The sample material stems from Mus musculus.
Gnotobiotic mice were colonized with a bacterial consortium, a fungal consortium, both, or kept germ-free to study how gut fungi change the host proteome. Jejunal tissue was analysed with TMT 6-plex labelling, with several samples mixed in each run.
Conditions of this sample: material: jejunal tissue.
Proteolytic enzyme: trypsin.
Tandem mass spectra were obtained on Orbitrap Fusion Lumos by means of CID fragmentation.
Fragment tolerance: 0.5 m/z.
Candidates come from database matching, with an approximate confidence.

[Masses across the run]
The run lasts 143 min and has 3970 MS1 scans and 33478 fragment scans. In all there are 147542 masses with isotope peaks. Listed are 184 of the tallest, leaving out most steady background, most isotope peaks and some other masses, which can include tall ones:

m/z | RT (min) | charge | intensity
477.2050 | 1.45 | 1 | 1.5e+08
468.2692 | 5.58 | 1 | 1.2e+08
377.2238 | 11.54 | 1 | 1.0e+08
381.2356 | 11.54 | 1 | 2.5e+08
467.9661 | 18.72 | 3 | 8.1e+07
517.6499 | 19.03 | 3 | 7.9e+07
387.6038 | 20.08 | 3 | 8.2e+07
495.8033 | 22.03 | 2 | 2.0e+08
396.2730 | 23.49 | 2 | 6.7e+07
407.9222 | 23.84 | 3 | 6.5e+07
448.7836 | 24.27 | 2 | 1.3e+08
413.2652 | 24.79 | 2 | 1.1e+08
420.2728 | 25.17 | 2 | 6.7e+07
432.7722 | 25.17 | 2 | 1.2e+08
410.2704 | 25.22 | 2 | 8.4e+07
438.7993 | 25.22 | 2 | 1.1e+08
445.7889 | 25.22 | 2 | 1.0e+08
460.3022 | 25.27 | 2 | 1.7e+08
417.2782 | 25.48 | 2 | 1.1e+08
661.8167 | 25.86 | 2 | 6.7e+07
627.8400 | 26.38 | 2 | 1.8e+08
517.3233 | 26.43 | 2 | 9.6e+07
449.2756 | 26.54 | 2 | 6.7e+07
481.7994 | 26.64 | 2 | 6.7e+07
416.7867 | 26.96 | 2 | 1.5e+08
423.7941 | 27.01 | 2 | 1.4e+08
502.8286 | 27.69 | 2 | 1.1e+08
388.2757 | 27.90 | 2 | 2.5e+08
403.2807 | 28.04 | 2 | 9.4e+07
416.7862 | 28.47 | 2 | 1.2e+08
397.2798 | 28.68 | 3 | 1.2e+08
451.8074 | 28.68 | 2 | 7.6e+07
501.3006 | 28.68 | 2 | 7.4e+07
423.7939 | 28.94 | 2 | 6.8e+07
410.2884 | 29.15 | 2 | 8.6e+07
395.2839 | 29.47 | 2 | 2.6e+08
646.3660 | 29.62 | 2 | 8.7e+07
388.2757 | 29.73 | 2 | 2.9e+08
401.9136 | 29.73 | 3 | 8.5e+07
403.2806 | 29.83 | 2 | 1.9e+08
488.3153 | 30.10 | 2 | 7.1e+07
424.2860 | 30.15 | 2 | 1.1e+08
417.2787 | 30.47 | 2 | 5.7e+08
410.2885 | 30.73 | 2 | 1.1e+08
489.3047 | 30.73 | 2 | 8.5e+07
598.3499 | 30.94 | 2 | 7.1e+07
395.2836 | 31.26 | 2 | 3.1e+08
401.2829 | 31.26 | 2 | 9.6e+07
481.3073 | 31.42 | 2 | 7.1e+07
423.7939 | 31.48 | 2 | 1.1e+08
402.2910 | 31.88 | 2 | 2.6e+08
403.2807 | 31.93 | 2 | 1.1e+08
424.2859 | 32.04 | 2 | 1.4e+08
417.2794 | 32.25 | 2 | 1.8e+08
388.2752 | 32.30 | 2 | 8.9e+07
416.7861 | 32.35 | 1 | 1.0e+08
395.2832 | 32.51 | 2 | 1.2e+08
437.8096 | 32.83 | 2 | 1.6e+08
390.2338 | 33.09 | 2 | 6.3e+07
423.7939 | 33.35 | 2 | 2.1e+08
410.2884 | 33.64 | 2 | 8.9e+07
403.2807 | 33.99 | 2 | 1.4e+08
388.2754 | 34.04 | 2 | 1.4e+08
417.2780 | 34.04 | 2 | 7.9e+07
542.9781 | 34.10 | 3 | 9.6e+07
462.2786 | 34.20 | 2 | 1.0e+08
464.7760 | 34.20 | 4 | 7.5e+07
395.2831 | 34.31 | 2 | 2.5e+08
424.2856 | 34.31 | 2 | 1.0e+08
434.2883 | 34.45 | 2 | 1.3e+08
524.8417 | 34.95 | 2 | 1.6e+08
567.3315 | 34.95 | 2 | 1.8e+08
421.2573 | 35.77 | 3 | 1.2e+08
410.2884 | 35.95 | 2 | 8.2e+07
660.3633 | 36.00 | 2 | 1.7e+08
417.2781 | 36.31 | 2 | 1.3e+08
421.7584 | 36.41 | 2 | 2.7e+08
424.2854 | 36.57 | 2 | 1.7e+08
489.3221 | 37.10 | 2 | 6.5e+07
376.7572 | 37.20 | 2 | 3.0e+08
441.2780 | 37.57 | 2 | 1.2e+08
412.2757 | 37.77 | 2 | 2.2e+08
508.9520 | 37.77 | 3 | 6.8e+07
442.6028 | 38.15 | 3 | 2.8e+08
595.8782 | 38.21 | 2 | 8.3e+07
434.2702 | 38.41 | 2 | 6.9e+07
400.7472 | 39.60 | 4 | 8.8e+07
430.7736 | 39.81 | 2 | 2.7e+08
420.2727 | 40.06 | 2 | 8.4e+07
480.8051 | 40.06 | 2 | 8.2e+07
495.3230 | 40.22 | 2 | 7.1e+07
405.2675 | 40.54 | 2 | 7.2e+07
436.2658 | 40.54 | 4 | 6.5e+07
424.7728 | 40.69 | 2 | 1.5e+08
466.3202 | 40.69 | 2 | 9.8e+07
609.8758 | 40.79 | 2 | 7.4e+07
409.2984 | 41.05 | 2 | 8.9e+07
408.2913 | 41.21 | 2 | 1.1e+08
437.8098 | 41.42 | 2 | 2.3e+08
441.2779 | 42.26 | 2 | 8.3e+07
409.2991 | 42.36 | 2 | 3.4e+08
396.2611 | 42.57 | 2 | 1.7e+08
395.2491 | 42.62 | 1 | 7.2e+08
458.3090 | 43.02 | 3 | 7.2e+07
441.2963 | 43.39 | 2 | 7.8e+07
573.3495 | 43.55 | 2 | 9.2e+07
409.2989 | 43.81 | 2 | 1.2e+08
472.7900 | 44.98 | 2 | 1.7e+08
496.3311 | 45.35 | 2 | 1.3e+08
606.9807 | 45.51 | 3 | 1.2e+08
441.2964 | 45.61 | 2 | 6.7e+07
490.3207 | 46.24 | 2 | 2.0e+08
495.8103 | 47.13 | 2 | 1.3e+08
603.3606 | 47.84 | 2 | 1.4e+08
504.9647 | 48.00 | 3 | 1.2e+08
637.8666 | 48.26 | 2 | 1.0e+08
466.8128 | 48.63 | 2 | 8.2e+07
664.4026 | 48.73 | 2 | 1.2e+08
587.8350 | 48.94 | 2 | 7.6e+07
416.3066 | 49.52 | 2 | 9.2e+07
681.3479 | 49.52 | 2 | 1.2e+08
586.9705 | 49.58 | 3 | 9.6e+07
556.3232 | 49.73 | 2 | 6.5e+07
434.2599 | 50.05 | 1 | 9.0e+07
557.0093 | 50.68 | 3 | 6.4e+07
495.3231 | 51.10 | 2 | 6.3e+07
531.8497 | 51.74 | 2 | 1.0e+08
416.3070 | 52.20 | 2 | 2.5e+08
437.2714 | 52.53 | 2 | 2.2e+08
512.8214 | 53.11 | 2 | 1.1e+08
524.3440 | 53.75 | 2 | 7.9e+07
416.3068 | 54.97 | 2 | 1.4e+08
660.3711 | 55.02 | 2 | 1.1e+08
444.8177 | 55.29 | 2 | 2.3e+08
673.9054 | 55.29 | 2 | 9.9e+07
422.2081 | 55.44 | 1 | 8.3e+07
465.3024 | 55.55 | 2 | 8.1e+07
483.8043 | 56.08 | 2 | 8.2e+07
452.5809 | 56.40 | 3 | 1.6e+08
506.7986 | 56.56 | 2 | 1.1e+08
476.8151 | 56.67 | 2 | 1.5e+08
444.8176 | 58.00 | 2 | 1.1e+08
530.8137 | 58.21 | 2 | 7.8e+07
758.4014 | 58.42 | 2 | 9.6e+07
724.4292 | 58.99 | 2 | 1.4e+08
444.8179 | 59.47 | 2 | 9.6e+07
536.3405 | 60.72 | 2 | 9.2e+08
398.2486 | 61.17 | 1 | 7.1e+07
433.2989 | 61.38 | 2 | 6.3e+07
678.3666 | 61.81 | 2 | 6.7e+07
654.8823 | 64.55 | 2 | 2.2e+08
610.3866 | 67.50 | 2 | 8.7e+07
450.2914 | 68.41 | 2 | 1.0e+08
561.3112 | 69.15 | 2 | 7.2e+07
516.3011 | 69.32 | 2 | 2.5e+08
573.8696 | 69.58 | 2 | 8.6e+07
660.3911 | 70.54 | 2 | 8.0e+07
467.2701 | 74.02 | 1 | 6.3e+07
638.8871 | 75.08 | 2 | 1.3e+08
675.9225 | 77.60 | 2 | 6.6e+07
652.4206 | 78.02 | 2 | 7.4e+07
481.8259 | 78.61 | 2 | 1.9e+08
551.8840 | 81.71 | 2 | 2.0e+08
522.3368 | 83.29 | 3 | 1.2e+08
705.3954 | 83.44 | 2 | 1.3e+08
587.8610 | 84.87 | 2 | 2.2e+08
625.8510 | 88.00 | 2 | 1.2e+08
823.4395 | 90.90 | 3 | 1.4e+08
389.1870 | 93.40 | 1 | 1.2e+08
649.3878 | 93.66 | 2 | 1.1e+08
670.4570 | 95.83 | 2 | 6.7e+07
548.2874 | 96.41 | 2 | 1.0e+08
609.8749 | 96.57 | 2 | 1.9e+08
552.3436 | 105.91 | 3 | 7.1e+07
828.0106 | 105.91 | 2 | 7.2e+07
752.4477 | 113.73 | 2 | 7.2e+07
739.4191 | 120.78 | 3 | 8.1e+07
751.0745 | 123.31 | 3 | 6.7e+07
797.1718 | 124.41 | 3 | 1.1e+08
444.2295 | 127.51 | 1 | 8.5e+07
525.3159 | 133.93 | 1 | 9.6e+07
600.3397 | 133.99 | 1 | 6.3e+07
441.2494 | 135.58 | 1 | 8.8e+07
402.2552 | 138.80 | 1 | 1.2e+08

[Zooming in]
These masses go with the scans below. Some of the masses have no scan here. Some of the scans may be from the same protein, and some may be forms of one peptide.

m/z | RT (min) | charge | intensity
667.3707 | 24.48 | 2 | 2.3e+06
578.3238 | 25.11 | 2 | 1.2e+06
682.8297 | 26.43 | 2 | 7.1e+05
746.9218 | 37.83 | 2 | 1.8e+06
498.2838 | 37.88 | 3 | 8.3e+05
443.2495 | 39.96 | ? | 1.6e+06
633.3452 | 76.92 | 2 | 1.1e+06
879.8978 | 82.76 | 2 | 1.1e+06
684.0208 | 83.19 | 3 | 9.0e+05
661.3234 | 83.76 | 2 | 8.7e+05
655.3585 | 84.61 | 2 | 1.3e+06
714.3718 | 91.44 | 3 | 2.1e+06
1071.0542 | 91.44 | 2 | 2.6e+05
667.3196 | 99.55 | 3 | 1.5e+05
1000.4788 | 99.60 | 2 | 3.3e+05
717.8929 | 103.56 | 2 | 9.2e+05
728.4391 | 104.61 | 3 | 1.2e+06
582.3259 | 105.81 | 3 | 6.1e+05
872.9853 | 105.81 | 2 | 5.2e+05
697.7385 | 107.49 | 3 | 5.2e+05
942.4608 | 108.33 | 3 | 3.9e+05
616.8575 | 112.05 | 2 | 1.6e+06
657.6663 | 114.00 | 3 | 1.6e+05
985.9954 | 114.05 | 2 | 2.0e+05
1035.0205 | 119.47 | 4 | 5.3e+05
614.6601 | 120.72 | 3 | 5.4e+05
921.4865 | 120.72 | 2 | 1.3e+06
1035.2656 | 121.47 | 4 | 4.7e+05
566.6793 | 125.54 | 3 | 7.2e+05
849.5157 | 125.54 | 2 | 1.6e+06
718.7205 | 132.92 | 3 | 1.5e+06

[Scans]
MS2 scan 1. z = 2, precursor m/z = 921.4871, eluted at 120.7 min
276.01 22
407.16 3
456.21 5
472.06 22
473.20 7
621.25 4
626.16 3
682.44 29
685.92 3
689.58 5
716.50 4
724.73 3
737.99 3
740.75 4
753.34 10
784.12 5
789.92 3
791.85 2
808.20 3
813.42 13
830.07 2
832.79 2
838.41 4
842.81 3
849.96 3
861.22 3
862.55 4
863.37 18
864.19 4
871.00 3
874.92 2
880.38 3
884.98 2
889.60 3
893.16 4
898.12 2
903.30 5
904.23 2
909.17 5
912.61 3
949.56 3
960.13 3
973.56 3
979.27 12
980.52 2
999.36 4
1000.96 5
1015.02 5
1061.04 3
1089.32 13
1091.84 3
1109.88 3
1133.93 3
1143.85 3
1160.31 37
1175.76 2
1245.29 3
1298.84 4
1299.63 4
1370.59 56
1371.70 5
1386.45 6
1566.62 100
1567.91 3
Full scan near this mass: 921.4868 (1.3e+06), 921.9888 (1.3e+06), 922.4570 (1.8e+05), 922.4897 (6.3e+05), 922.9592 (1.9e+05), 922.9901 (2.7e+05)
Leading candidate: [TMT6plex]-VTGTQFPEAPLPVPC[Carbamidomethyl]
Match probability: 0.99
Protein: Bifunctional epoxide hydrolase 2 (Ephx2, P34914)
Fragment matches: 1566.62 b13+; 1370.59 b11+; 1160.31 b9+; 682.44 y6+; 472.06 y4+; 276.01 y2+; 863.37 b6+; 1089.32 b8+; 979.27 y9+; 753.34 y7+; 473.20 y4+ M+1; 1371.70 b11+ M+1

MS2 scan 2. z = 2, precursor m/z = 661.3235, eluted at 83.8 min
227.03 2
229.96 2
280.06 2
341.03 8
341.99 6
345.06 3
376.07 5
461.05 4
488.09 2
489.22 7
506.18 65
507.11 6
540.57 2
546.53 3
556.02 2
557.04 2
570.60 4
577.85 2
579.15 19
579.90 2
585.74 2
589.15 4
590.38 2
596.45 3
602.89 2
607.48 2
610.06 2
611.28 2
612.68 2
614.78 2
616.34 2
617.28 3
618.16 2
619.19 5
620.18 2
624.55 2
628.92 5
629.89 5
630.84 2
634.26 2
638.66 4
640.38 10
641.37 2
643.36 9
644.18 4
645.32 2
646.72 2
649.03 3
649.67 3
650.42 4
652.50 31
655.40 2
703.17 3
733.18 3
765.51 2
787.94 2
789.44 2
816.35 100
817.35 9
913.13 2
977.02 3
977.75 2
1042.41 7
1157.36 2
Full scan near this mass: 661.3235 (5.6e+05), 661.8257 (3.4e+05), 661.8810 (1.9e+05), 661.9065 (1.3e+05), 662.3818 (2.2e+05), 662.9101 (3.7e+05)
Leading candidate: [TMT6plex]-AC[Carbamidomethyl]GANLPENF
Match probability: 0.99
Protein: Bifunctional epoxide hydrolase 2 (Ephx2, P34914)
Fragment matches: 816.35 b6+; 506.18 y4+; 652.50 precursor-H2O++; 817.35 b6+ M+1; 1042.41 b8+; 507.11 y4+ M+1; 619.19 y5+; 461.05 b2+; 589.15 b4+; 703.17 b5+; 733.18 y6+; 280.06 y2+; 488.09 y4-H2O+; 620.18 y5+ M+1

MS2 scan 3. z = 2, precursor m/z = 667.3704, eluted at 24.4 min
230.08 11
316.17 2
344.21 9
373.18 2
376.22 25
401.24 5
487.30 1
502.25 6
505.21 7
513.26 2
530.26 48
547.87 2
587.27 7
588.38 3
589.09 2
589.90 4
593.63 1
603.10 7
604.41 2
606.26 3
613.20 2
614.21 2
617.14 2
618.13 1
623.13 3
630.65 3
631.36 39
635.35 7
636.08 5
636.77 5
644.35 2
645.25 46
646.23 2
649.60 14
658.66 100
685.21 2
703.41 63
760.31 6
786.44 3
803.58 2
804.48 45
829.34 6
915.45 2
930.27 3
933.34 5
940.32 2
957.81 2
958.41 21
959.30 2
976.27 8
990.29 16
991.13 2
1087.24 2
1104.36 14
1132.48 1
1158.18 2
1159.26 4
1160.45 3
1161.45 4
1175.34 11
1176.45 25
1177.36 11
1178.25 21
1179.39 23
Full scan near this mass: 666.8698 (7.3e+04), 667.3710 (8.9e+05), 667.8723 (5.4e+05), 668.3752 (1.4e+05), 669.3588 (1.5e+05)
Leading candidate: [TMT6plex]-NGETPTEK[TMT6plex]
Match probability: 0.99
Protein: Peroxiredoxin-6 (Prdx6, O08709)
Fragment matches: 658.66 precursor-H2O++; 703.41 y4+; 530.26 b3+; 804.48 y5+; 631.36 b4+; 376.22 y1+; 958.41 b7+; 344.21 b1+; 505.21 y2+; 829.34 b6+; 502.25 a3+; 933.34 y6+; 401.24 b2+; 786.44 y5-H2O+; 606.26 y3+; 915.45 y6-H2O+; 513.26 b3-NH3+; 613.20 b4-H2O+; 316.17 a1+; 959.30 b7+ M+1; 373.18 a2+

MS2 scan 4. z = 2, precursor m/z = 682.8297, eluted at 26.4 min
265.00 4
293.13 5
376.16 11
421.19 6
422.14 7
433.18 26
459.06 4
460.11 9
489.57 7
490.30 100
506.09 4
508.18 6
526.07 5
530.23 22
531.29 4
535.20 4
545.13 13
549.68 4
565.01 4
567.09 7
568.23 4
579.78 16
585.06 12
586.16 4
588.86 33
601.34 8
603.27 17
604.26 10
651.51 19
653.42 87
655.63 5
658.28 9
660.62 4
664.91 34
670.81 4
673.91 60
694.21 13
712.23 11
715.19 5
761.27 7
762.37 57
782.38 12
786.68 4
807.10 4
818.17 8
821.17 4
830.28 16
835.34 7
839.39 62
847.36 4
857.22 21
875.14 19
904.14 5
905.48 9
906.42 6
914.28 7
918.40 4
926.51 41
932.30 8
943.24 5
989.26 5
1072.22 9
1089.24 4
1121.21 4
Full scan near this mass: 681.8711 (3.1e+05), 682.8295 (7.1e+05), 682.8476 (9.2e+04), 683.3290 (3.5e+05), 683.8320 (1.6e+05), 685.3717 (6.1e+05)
Leading candidate: TSSYSGEYGGK[TMT6plex]
Match probability: 0.99
Protein: Zymogen granule membrane protein 16 (Zg16, Q8K0C5)
Fragment matches: 490.30 y3+; 653.42 y4+; 839.39 y6+; 673.91 precursor-H2O++; 926.51 y7+; 588.86 y9++; 433.18 y2+; 857.22 b8-H2O+; 875.14 b8+; 579.78 y9-H2O++; 545.13 y8++; 694.21 b7-H2O+; 782.38 y5+; 712.23 b7+; 376.16 y1+; 932.30 b9+; 914.28 b9-H2O+; 421.19 b4-H2O+; 508.18 b5-H2O+; 526.07 b5+; 989.26 b10+; 847.36 a8+

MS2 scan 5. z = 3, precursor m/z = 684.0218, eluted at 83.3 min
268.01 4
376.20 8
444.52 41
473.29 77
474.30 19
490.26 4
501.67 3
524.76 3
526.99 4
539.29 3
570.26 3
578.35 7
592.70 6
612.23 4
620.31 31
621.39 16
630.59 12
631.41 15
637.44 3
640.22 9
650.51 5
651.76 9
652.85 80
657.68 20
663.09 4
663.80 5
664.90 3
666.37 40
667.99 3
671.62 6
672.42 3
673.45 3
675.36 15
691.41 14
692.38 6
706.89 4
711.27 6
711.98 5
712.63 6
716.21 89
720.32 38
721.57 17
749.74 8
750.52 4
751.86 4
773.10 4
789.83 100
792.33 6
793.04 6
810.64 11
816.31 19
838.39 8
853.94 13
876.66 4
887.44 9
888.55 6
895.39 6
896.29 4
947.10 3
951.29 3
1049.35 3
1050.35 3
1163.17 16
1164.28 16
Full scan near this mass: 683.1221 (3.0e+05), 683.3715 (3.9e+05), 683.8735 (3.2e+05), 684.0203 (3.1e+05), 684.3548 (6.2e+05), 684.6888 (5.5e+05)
Leading candidate: [TMT6plex]-SGSC[Carbamidomethyl]VPC[Carbamidomethyl]ADPVAFPK[TMT6plex]
Match probability: 0.99
Protein: Serotransferrin (Tf, Q921I1)
Fragment matches: 789.83 b13++; 716.21 b12++; 473.29 y2+; 444.52 y6++; 720.32 b5+; 620.31 y3+; 474.30 y2+ M+1; 621.39 y3+ M+1; 691.41 y4+; 630.59 b10++; 887.44 y6+; 376.20 y1+; 838.39 b14++; 888.55 y6+ M+1; 692.38 y4+ M+1; 673.45 y4-H2O+; 501.67 y7++; 524.76 b8++

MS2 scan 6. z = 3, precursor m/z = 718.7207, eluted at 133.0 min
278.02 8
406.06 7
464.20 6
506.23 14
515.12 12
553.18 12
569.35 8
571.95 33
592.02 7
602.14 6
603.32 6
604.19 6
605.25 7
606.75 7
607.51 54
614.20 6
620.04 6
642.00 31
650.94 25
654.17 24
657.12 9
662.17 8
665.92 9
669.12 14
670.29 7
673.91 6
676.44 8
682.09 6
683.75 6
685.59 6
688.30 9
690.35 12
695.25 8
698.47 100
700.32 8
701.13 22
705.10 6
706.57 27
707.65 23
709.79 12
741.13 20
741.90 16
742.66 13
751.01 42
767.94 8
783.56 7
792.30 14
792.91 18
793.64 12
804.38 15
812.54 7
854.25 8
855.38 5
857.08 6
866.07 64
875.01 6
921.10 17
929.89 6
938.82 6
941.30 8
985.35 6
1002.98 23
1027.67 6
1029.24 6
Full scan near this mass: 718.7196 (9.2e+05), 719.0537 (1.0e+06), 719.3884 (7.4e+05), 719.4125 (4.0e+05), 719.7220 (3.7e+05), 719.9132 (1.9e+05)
Leading candidate: unassigned

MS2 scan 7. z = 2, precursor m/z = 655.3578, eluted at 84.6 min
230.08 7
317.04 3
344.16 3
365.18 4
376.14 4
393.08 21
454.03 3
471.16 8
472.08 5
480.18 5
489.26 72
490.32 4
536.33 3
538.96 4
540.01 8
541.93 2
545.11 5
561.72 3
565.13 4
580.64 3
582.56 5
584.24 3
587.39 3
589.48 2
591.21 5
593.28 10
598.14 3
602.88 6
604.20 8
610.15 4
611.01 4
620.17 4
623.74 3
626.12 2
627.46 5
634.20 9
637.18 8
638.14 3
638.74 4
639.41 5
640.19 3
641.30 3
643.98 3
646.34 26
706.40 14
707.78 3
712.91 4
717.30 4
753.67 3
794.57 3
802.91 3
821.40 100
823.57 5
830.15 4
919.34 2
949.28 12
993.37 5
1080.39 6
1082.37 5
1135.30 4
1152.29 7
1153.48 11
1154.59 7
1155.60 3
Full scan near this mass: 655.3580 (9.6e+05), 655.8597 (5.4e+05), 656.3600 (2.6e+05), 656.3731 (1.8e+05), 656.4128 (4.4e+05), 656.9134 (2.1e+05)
Leading candidate: [TMT6plex]-SYLIDQWR
Match probability: 0.99
Protein: Angiotensin-converting enzyme (Ace, P09470)
Fragment matches: 821.40 b5+; 489.26 y3+; 646.34 precursor-H2O++; 706.40 b4+; 949.28 b6+; 593.28 b3+; 471.16 y3-H2O+; 604.20 y4+; 480.18 b2+; 993.37 y7+; 490.32 y3+ M+1; 717.30 y5+; 344.16 y2-NH3+; 317.04 b1+

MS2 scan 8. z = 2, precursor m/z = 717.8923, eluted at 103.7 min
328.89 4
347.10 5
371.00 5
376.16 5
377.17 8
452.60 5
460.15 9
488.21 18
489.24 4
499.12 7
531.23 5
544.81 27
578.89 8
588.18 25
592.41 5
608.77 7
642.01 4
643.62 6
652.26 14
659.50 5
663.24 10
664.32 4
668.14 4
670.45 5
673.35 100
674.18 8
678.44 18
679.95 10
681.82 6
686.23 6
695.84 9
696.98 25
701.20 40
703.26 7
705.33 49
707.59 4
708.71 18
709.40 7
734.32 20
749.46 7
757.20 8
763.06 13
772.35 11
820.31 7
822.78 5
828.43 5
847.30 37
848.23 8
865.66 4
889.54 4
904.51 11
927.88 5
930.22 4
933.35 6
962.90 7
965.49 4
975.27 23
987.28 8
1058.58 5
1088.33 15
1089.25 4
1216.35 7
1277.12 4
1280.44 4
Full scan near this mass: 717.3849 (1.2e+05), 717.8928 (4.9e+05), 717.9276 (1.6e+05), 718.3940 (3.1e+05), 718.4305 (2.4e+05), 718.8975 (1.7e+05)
Leading candidate: [TMT6plex]-FQSAAIGALQEA
Match probability: 0.99
Protein: Histone H3.3 (H3-3a, P84244) (or a close relative)
Fragment matches: 701.20 y7+; 847.30 b6+; 588.18 y6+; 975.27 b8+; 734.32 b5+; 488.21 b2-NH3+; 708.71 precursor-H2O++; 1088.33 b9+; 772.35 y8+; 904.51 b7+; 663.24 b4+; 460.15 y4+; 848.23 b6+ M+1; 377.17 b1+; 592.41 b3+; 1058.58 y11+; 531.23 y5+; 347.10 y3+; 489.24 b2-NH3+ M+1; 664.32 b4+ M+1; 1089.25 b9+ M+1

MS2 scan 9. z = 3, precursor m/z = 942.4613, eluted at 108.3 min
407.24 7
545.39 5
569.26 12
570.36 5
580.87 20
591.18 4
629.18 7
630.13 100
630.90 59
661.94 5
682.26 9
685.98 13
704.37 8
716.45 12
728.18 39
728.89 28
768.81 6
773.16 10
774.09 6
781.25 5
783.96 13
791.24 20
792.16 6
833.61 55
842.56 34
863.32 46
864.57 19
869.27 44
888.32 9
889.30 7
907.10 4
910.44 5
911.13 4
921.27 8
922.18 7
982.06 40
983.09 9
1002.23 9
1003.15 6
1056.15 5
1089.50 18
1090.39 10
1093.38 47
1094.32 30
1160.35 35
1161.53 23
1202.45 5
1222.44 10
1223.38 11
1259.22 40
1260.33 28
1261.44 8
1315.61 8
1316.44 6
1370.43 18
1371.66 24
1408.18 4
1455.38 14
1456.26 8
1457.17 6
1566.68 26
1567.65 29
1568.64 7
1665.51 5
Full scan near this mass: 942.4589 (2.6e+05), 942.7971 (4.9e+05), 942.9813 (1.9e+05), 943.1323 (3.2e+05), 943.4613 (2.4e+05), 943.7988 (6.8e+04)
Relative to scan 1, the neutral mass is about 983.40 Da heavier. Shared peaks include scan 1's b6+, b8+, b9+, b11+ and b13+. Shifted by that mass: that scan's y2+ to 1259.22 (y11+ here), y4+ to 1455.38 (y13+ here), y6+ to 1665.51 (y15+ here).
Leading candidate: [TMT6plex]-VTGTQFPEAPLPVPC[Carbamidomethyl]NPNDVSHGY
Match probability: 0.90
Protein: Bifunctional epoxide hydrolase 2 (Ephx2, P34914)
Fragment matches: 630.13 y11++; 833.61 y15++; 863.32 b6+; 869.27 y16++; 1259.22 y11+; 982.06 y18++; 728.18 y13++; 1160.35 b9+; 1567.65 b13+ M+1; 1260.33 y11+ M+1; 1566.68 b13+; 1161.53 b9+ M+1; 580.87 b9++; 791.24 y7+; 1089.50 b8+; 1370.43 b11+; 1455.38 y13+; 685.98 b11++; 783.96 b13++; 716.45 b5+; 773.16 y7-H2O+; 1090.39 b8+ M+1; 1002.23 y9+; 888.32 y8+; 1456.26 y13+ M+1; 792.16 y7+ M+1; 1003.15 y9+ M+1; 1665.51 y15+

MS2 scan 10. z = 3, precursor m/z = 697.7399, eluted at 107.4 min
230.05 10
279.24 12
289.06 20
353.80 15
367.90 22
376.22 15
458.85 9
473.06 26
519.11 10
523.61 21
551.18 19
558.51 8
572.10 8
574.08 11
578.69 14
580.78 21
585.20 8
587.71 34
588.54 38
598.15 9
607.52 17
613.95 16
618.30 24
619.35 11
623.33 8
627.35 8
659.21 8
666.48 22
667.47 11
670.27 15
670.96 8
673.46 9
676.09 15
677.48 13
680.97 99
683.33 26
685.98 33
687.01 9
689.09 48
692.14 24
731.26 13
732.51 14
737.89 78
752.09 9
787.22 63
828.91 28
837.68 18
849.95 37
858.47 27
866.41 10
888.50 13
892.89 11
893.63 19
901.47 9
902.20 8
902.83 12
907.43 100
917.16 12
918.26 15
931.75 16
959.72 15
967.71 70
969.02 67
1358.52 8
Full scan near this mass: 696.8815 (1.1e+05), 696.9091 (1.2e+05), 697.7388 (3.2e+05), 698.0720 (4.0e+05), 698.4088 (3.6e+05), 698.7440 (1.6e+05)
Leading candidate: [TMT6plex]-FK[TMT6plex]PLTEWLVTENR
Match probability: 0.99
Protein: Angiotensin-converting enzyme (Ace, P09470)
Fragment matches: 680.97 b7++; 737.89 b8++; 787.22 b9++; 587.71 b6++; 858.47 y12++; 473.06 b4++; 618.30 y5+; 367.90 b2++; 523.61 b5++ or y8++; 289.06 y2+; 837.68 b10++; 731.26 y6+; 619.35 y5+ M+1; 519.11 y4+; 902.20 b11++

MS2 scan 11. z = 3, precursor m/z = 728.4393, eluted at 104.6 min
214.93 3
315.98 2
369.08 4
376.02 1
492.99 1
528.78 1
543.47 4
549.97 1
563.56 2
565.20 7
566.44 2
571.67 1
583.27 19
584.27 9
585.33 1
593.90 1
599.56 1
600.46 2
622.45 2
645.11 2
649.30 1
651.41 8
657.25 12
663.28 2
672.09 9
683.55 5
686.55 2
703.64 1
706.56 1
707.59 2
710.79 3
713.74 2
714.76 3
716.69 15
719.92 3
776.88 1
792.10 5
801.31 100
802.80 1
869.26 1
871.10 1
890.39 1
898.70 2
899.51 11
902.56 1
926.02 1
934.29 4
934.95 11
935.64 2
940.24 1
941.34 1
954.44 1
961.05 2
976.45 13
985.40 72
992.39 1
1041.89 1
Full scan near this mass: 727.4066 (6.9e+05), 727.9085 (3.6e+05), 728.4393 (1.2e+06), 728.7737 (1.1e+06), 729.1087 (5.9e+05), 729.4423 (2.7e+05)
Leading candidate: [TMT6plex]-VVDSLQLTGTK[TMT6plex]PVATPV
Match probability: 0.99
Protein: Peroxiredoxin-6 (Prdx6, O08709)
Fragment matches: 801.31 b11++; 985.40 b15++; 583.27 y6+; 976.45 b15-H2O++ or b15-NH3++; 657.25 y11++; 899.51 b13++; 934.95 b14++; 584.27 y6+ M+1; 565.20 y6-H2O+; 792.10 b11-H2O++; 369.08 y4-H2O+; 622.45 b10++

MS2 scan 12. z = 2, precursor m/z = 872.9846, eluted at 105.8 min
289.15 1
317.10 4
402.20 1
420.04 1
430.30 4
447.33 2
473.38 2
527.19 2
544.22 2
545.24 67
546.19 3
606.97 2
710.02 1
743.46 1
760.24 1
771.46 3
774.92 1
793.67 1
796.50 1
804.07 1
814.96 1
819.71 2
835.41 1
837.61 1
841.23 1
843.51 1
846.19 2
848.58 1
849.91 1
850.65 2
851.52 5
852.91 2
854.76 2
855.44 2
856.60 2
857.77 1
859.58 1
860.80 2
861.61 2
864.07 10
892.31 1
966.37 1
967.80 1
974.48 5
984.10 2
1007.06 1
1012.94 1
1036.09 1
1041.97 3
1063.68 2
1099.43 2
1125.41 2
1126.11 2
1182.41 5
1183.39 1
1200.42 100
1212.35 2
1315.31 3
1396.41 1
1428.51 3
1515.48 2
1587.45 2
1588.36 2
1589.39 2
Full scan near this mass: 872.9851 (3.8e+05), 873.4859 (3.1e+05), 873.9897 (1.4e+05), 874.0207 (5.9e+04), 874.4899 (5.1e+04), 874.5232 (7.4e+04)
Leading candidate: [TMT6plex]-SLDPELTNILASSR
Match probability: 0.99
Protein: Angiotensin-converting enzyme (Ace, P09470)
Fragment matches: 1200.42 y11+; 545.24 b3+; 864.07 precursor-H2O++; 974.48 y9+; 1182.41 y11-H2O+; 430.30 b2+; 317.10 b1+; 771.46 b5+; 546.19 b3+ M+1; 1428.51 y13+; 1099.43 b8+; 861.61 y8+; 527.19 b3-H2O+; 1212.35 b9+; 1183.39 y11-H2O+ M+1

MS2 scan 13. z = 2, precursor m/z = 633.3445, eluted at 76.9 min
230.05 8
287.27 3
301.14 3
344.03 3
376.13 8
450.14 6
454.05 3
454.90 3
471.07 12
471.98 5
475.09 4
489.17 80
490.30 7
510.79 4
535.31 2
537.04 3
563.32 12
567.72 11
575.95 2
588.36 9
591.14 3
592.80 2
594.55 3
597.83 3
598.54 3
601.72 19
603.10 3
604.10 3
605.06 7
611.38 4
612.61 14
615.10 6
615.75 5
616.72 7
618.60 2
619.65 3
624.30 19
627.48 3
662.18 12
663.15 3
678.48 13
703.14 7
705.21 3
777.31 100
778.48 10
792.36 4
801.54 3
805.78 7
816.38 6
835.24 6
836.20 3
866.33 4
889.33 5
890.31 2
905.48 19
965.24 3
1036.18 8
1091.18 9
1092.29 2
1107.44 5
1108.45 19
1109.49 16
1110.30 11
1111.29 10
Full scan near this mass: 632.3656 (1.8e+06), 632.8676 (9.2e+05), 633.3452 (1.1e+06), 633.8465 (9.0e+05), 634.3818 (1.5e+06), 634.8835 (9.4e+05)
Leading candidate: [TMT6plex]-GYLVDQWR
Match probability: 0.99
Protein: Angiotensin-converting enzyme (Ace, P09470)
Fragment matches: 777.31 b5+; 489.17 y3+; 624.30 precursor-H2O++; 905.48 b6+; 563.32 b3+; 471.07 y3-H2O+; 662.18 b4+; 778.48 b5+ M+1; 703.14 y5+; 450.14 b2+; 816.38 y6+; 471.98 y3-H2O+ M+1; 344.03 y2-NH3+; 663.15 b4+ M+1; 287.27 b1+; 535.31 a3+

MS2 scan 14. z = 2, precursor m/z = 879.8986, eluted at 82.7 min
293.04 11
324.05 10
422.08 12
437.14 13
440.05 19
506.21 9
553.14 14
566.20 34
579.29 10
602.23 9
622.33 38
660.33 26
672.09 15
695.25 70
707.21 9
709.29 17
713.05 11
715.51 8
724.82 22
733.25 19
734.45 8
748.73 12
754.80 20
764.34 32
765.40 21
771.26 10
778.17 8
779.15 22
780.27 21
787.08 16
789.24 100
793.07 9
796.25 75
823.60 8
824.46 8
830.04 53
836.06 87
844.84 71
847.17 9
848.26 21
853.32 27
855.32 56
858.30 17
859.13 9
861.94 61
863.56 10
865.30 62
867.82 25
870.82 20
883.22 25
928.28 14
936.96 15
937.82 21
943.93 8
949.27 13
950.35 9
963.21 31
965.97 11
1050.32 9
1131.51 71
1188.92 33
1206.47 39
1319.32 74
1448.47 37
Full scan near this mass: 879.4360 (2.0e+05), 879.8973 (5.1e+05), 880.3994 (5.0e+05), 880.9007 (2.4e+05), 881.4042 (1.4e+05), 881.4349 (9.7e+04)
Leading candidate: [TMT6plex]-GYGDSSSPPEIEEY
Match probability: 0.99
Protein: Bifunctional epoxide hydrolase 2 (Ephx2, P34914)
Fragment matches: 796.25 b6+; 1319.32 b11+; 865.30 b7-H2O+; 1206.47 b10+; 622.33 b4+; 1448.47 b12+; 963.21 y8+; 883.22 b7+; 779.15 y6+; 870.82 precursor-H2O++; 440.05 y3+; 709.29 b5+; 858.30 y7-H2O+; 553.14 y4+; 422.08 a2+; 293.04 y2-H2O+; 1050.32 y9+; 859.13 y7-H2O+ M+1; 778.17 b6-H2O+

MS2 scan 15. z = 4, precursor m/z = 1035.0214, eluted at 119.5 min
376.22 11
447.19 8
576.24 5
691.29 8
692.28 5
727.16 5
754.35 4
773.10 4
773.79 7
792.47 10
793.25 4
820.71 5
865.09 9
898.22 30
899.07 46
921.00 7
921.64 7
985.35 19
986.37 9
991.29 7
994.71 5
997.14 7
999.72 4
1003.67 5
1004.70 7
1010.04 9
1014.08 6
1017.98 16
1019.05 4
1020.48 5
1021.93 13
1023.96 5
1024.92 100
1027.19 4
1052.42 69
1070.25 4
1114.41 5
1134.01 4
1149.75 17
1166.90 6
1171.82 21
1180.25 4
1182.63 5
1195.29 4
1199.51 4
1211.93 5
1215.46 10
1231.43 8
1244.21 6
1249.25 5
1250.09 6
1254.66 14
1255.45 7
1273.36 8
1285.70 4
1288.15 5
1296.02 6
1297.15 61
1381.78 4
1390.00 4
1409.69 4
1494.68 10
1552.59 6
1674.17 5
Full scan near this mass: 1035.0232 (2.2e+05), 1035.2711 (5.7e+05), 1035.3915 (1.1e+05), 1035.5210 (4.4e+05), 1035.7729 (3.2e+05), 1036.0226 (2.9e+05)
Leading candidate: [TMT6plex]-NGEVLGWPENQWRPPLPDNYPEGIDLETDEAK[TMT6plex]
Match probability: 0.99
Protein: Angiotensin-converting enzyme (Ace, P09470)
Fragment matches: 1052.42 b16++; 898.22 b13++; 1171.82 y19++; 985.35 b7+; 1017.98 y16++; 376.22 y1+; 1494.68 b24++; 1215.46 b19++; 792.47 y5+; 986.37 b7+ M+1; 691.29 y4+; 447.19 y2+; 576.24 y3+; 1409.69 b22++

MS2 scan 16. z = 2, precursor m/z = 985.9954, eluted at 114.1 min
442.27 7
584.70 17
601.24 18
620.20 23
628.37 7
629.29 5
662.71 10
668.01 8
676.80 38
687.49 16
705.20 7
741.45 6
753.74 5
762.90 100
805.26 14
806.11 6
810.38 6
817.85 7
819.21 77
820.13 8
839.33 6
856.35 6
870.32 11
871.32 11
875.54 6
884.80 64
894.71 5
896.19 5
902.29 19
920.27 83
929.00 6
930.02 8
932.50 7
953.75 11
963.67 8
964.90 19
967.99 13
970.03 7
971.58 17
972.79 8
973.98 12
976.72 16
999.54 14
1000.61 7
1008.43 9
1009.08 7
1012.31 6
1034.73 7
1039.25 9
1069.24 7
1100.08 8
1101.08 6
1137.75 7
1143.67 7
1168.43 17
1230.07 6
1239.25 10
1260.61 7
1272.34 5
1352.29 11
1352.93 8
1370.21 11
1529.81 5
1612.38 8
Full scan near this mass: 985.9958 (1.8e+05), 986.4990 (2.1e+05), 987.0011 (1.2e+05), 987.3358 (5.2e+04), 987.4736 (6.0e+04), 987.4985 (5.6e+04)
Leading candidate: [TMT6plex]-EGANPGFHEAIGDIMAL
Match probability: 0.99
Protein: Angiotensin-converting enzyme (Ace, P09470)
Fragment matches: 762.90 b13++; 920.27 b16++; 819.21 b14++; 884.80 b15++; 676.80 b11++ or y13-H2O++; 620.20 b10++; 902.29 b7+; 601.24 b4+; 584.70 b9++; 1168.43 b9+; 976.72 precursor-H2O++; 1352.29 b11+; 1370.21 y13+; 1239.25 b10+; 1039.25 b8+; 1612.38 y16+; 1069.24 y10+

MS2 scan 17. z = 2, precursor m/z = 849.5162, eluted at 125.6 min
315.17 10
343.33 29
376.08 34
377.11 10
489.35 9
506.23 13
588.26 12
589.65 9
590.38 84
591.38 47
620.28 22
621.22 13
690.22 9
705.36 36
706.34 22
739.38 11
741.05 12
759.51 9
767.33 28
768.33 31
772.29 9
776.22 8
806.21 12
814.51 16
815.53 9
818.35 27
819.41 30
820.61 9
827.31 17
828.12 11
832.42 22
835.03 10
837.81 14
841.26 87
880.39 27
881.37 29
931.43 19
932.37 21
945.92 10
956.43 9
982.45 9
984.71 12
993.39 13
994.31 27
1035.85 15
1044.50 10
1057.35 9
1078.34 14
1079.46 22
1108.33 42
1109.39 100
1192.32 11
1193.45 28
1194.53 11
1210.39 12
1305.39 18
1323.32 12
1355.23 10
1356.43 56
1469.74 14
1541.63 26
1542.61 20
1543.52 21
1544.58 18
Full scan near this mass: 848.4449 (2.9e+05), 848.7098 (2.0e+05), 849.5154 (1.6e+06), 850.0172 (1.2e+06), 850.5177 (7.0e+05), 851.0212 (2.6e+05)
Leading candidate: [TMT6plex]-IYNFLLDTLK[TMT6plex]
Match probability: 0.99
Protein: Bifunctional epoxide hydrolase 2 (Ephx2, P34914)
Fragment matches: 841.26 precursor-NH3++; 590.38 y3+; 1108.33 b7+; 705.36 y4+; 376.08 y1+; 343.33 b1+; 767.33 b4+; 818.35 y5+; 880.39 b5+; 620.28 b3+; 931.43 y6+; 1078.34 y7+; 993.39 b6+; 506.23 b2+; 739.38 a4+; 315.17 a1+; 377.11 y1+ M+1; 489.35 y2+

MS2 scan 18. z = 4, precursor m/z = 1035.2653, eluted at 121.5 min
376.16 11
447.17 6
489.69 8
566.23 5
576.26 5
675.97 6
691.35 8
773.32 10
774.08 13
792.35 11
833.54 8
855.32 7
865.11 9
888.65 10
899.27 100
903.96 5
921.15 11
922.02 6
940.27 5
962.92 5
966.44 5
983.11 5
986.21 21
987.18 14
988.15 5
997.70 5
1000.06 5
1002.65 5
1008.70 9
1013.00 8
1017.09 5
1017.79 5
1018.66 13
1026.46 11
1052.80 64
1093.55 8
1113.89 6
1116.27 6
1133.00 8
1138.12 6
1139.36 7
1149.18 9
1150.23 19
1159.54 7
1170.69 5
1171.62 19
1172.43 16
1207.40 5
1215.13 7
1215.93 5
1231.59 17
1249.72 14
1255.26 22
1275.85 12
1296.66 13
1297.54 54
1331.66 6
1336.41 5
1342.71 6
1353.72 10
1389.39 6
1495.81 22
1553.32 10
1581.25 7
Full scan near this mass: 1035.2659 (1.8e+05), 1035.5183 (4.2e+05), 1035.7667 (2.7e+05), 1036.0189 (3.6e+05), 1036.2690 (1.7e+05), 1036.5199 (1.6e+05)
Compared with scan 15, the neutral mass is about 0.98 Da heavier. The peaks in common include scan 15's b16++, y1+, y2+, y3+, y4+, y5+, y16++ and y19++.
Leading candidate: [TMT6plex]-N[Deamidated]GEVLGWPENQWRPPLPDNYPEGIDLETDEAK[TMT6plex]
Match probability: 0.85
Protein: Angiotensin-converting enzyme (Ace, P09470)
Fragment matches: 899.27 b13++; 1052.80 b16++; 1297.54 b20++; 986.21 b7+; 1171.62 y19++; 987.18 b7+ M+1; 1249.72 y20++; 376.16 y1+; 792.35 y5+; 921.15 y6+; 773.32 y12++; 691.35 y4+; 447.17 y2+; 1342.71 y21++; 922.02 y6+ M+1; 576.26 y3+; 1017.79 y16++

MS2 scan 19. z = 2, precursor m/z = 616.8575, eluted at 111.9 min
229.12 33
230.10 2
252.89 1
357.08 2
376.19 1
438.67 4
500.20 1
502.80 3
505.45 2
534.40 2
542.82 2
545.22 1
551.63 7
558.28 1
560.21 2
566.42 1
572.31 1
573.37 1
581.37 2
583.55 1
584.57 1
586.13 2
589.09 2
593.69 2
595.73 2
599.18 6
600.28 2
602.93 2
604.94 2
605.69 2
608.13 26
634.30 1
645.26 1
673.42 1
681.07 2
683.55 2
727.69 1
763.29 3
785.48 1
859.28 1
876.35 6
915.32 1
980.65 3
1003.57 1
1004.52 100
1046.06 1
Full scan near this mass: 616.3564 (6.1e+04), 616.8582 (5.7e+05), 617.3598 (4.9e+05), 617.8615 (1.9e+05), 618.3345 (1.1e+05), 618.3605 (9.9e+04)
Leading candidate: [TMT6plex]-LYQELQPL
Match probability: 0.98
Protein: Angiotensin-converting enzyme (Ace, P09470)
Fragment matches: 1004.52 b6+; 229.12 y2+; 876.35 b5+; 599.18 y5+; 763.29 b4+; 600.28 y5+ M+1

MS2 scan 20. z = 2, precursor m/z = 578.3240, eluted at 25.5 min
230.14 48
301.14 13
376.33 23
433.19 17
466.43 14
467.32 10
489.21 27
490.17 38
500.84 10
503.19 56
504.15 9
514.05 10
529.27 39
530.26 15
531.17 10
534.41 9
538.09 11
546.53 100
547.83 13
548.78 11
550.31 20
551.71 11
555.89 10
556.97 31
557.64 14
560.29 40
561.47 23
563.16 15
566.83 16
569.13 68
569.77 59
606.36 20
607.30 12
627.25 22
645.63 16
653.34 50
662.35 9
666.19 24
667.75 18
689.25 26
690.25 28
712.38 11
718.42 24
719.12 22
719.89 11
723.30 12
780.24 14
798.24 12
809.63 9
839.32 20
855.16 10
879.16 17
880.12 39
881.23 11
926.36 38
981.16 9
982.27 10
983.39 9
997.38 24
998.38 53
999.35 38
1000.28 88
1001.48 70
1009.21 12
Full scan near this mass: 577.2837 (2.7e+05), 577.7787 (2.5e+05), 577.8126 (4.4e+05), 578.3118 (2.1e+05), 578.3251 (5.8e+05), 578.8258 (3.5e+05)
Relative to scan 4, this peptide measures about 209.01 Da lighter. Recurring here: that scan's y1+, y2+, y3+, y4+ and y6+. Moved by the same mass: that scan's b7+ to 503.19 (b3+ here), b8+ to 666.19 (b4+ here), b9+ to 723.30 (b5+ here), b10+ to 780.24 (b6+ here).
Leading candidate: [TMT6plex]-SGEYGGK[TMT6plex]
Match probability: 0.95
Protein: Zymogen granule membrane protein 16 (Zg16, Q8K0C5)
Fragment matches: 569.13 precursor-H2O++; 503.19 b3+; 653.34 y4+; 490.17 y3+; 666.19 b4+; 376.33 y1+; 839.32 y6+; 433.19 y2+; 780.24 b6+; 723.30 b5+; 504.15 b3+ M+1

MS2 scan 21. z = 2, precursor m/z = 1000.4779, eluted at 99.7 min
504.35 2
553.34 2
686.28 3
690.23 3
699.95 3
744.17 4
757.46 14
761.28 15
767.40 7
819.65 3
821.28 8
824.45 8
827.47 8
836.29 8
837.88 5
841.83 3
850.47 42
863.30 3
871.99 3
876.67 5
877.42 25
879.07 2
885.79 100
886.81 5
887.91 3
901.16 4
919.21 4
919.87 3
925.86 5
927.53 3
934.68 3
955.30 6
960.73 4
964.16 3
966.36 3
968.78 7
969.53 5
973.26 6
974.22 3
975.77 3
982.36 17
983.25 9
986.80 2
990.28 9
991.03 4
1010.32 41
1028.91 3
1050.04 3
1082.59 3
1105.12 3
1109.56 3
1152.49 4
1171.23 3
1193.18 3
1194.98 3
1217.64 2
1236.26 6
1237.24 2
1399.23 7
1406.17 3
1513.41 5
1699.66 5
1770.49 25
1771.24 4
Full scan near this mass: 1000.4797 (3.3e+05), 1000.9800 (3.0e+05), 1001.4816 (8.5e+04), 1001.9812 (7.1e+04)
Leading candidate: [TMT6plex]-HGETLGWPEYNWAPN
Match probability: 0.99
Protein: Angiotensin-converting enzyme (Ace, P09470)
Fragment matches: 885.79 b13++; 850.47 b12++; 1010.32 b7+; 877.42 b13-NH3++ or b13-H2O++; 1770.49 b13+; 982.36 a7+; 757.46 b11++; 990.28 y8+; 824.45 b6+; 767.40 b5+; 973.26 y8-NH3+; 1236.26 b9+; 1513.41 b11+; 1699.66 b12+; 974.22 y8-NH3+ M+1; 1237.24 b9+ M+1

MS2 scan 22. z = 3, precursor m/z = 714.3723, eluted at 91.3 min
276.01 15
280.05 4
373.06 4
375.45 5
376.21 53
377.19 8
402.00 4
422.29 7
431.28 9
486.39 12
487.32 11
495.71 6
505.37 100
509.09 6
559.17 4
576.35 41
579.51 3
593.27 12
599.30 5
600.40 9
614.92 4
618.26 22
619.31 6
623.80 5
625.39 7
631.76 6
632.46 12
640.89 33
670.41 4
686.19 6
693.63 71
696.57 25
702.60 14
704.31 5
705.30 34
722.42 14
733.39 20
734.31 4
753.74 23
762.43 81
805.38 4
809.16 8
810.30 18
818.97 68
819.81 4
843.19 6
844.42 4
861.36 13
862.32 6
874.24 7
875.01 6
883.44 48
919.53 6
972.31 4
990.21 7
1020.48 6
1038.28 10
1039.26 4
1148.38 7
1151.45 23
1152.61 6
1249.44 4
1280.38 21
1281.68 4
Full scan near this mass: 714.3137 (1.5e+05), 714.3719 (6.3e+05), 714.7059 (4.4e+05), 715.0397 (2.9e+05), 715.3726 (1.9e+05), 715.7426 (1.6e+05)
Leading candidate: [TMT6plex]-SLYESDNLEQDLEK[TMT6plex]
Match probability: 0.99
Protein: Angiotensin-converting enzyme (Ace, P09470)
Fragment matches: 505.37 y2+; 762.43 b11++; 818.97 b12++; 376.21 y1+; 883.44 b13++; 576.35 b8++; 705.30 b10++; 640.89 b9++; 753.74 b11-H2O++ or b11-NH3++; 1151.45 b8+; 618.26 y3+; 1280.38 b9+; 733.39 y4+; 810.30 b12-H2O++ or b12-NH3++; 722.42 b4+; 861.36 y5+; 593.27 b3+; 1038.28 b7+; 600.40 y3-H2O+ or y8-H2O++; 431.28 y5++; 377.19 y1+ M+1; 631.76 b9-H2O++; 619.31 y3+ M+1; 1152.61 b8+ M+1; 495.71 y6++; 862.32 y5+ M+1; 1020.48 b7-H2O+; 704.31 b4-H2O+; 734.31 y4+ M+1; 1039.26 b7+ M+1

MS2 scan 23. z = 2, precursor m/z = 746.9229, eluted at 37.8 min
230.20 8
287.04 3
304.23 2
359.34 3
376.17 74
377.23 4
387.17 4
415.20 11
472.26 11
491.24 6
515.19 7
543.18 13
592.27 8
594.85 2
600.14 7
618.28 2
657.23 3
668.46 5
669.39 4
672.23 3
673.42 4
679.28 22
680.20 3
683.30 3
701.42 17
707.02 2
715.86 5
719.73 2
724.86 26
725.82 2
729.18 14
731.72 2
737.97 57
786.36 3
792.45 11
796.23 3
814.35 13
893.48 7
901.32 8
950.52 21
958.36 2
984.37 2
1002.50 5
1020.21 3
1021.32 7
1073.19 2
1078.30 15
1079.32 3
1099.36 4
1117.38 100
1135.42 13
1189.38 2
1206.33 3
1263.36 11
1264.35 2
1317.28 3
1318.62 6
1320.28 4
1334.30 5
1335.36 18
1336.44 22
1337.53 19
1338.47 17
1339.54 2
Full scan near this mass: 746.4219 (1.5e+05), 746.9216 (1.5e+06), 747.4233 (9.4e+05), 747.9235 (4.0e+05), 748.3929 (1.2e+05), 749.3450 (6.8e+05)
Leading candidate: [TMT6plex]-GQGAGTLSTDK[TMT6plex]
Match probability: 0.99
Protein: Cysteine and glycine-rich protein 1 (Csrp1, P97315)
Fragment matches: 1117.38 b10+; 376.17 y1+; 737.97 precursor-H2O++; 679.28 y4+; 950.52 y7+; 701.42 b6+; 1078.30 y9+; 543.18 b4+; 814.35 b7+; 792.45 y5+; 415.20 b2+; 472.26 b3+; 901.32 b8+; 592.27 y3+; 1021.32 y8+; 515.19 a4+; 600.14 b5+; 893.48 y6+; 491.24 y2+; 1002.50 b9+; 1099.36 b10-H2O+; 377.23 y1+ M+1; 387.17 a2+; 680.20 y4+ M+1; 287.04 b1+; 796.23 b7-H2O+; 1079.32 y9+ M+1; 786.36 a7+; 683.30 b6-H2O+; 984.37 b9-H2O+

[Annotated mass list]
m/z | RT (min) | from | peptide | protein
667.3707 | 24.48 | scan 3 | [TMT6plex]-NGETPTEK[TMT6plex] | Prdx6
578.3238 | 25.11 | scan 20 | [TMT6plex]-SGEYGGK[TMT6plex] | Zg16
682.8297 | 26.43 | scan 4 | TSSYSGEYGGK[TMT6plex] | Zg16
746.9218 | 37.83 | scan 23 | [TMT6plex]-GQGAGTLSTDK[TMT6plex] | Csrp1
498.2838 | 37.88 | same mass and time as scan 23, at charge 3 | [TMT6plex]-GQGAGTLSTDK[TMT6plex] | Csrp1
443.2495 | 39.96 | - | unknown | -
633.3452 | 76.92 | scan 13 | [TMT6plex]-GYLVDQWR | Ace
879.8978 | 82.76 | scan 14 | [TMT6plex]-GYGDSSSPPEIEEY | Ephx2
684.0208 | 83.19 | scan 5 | [TMT6plex]-SGSC[Carbamidomethyl]VPC[Carbamidomethyl]ADPVAFPK[TMT6plex] | Tf
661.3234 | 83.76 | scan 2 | [TMT6plex]-AC[Carbamidomethyl]GANLPENF | Ephx2
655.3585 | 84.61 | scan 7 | [TMT6plex]-SYLIDQWR | Ace
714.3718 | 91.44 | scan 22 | [TMT6plex]-SLYESDNLEQDLEK[TMT6plex] | Ace
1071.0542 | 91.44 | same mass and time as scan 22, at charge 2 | [TMT6plex]-SLYESDNLEQDLEK[TMT6plex] | Ace
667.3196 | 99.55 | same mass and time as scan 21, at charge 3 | [TMT6plex]-HGETLGWPEYNWAPN | Ace
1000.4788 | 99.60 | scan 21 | [TMT6plex]-HGETLGWPEYNWAPN | Ace
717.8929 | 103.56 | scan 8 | [TMT6plex]-FQSAAIGALQEA | H3-3a (or a close relative)
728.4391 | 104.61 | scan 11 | [TMT6plex]-VVDSLQLTGTK[TMT6plex]PVATPV | Prdx6
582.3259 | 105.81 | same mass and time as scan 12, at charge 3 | [TMT6plex]-SLDPELTNILASSR | Ace
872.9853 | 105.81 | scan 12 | [TMT6plex]-SLDPELTNILASSR | Ace
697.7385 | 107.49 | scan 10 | [TMT6plex]-FK[TMT6plex]PLTEWLVTENR | Ace
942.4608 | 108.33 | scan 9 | [TMT6plex]-VTGTQFPEAPLPVPC[Carbamidomethyl]NPNDVSHGY | Ephx2
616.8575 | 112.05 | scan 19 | [TMT6plex]-LYQELQPL | Ace
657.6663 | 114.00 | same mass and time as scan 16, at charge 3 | [TMT6plex]-EGANPGFHEAIGDIMAL | Ace
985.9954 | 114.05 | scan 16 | [TMT6plex]-EGANPGFHEAIGDIMAL | Ace
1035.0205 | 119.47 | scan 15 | [TMT6plex]-NGEVLGWPENQWRPPLPDNYPEGIDLETDEAK[TMT6plex] | Ace
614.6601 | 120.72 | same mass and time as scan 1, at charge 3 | [TMT6plex]-VTGTQFPEAPLPVPC[Carbamidomethyl] | Ephx2
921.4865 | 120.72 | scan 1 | [TMT6plex]-VTGTQFPEAPLPVPC[Carbamidomethyl] | Ephx2
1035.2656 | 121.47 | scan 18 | [TMT6plex]-N[Deamidated]GEVLGWPENQWRPPLPDNYPEGIDLETDEAK[TMT6plex] | Ace
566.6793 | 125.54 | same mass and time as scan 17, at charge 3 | [TMT6plex]-IYNFLLDTLK[TMT6plex] | Ephx2
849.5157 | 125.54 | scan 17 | [TMT6plex]-IYNFLLDTLK[TMT6plex] | Ephx2
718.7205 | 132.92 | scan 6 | unknown | -

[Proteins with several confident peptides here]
- Scans 1, 2, 9, 14 and 17: 5 peptides of Bifunctional epoxide hydrolase 2 (Ephx2, P34914). These scans cover residues 77-86, 165-174, 216-239 and 293-306 of its 554 residues.
- Scans 3 and 11: 2 peptides of Peroxiredoxin-6 (Prdx6, O08709). These scans cover residues 90-97 and 163-179 of its 224 residues.
- Scans 4 and 20: 2 peptides of Zymogen granule membrane protein 16 (Zg16, Q8K0C5). These scans cover residues 23-33 of its 167 residues.
- Scans 7, 10, 12, 13, 15, 16, 18, 19, 21 and 22: 9 peptides of Angiotensin-converting enzyme (Ace, P09470). These scans cover residues 172-185, 473-480, 622-653, 832-853, 1013-1029, 1071-1078, 1206-1218 and 1220-1234 of its 1312 residues.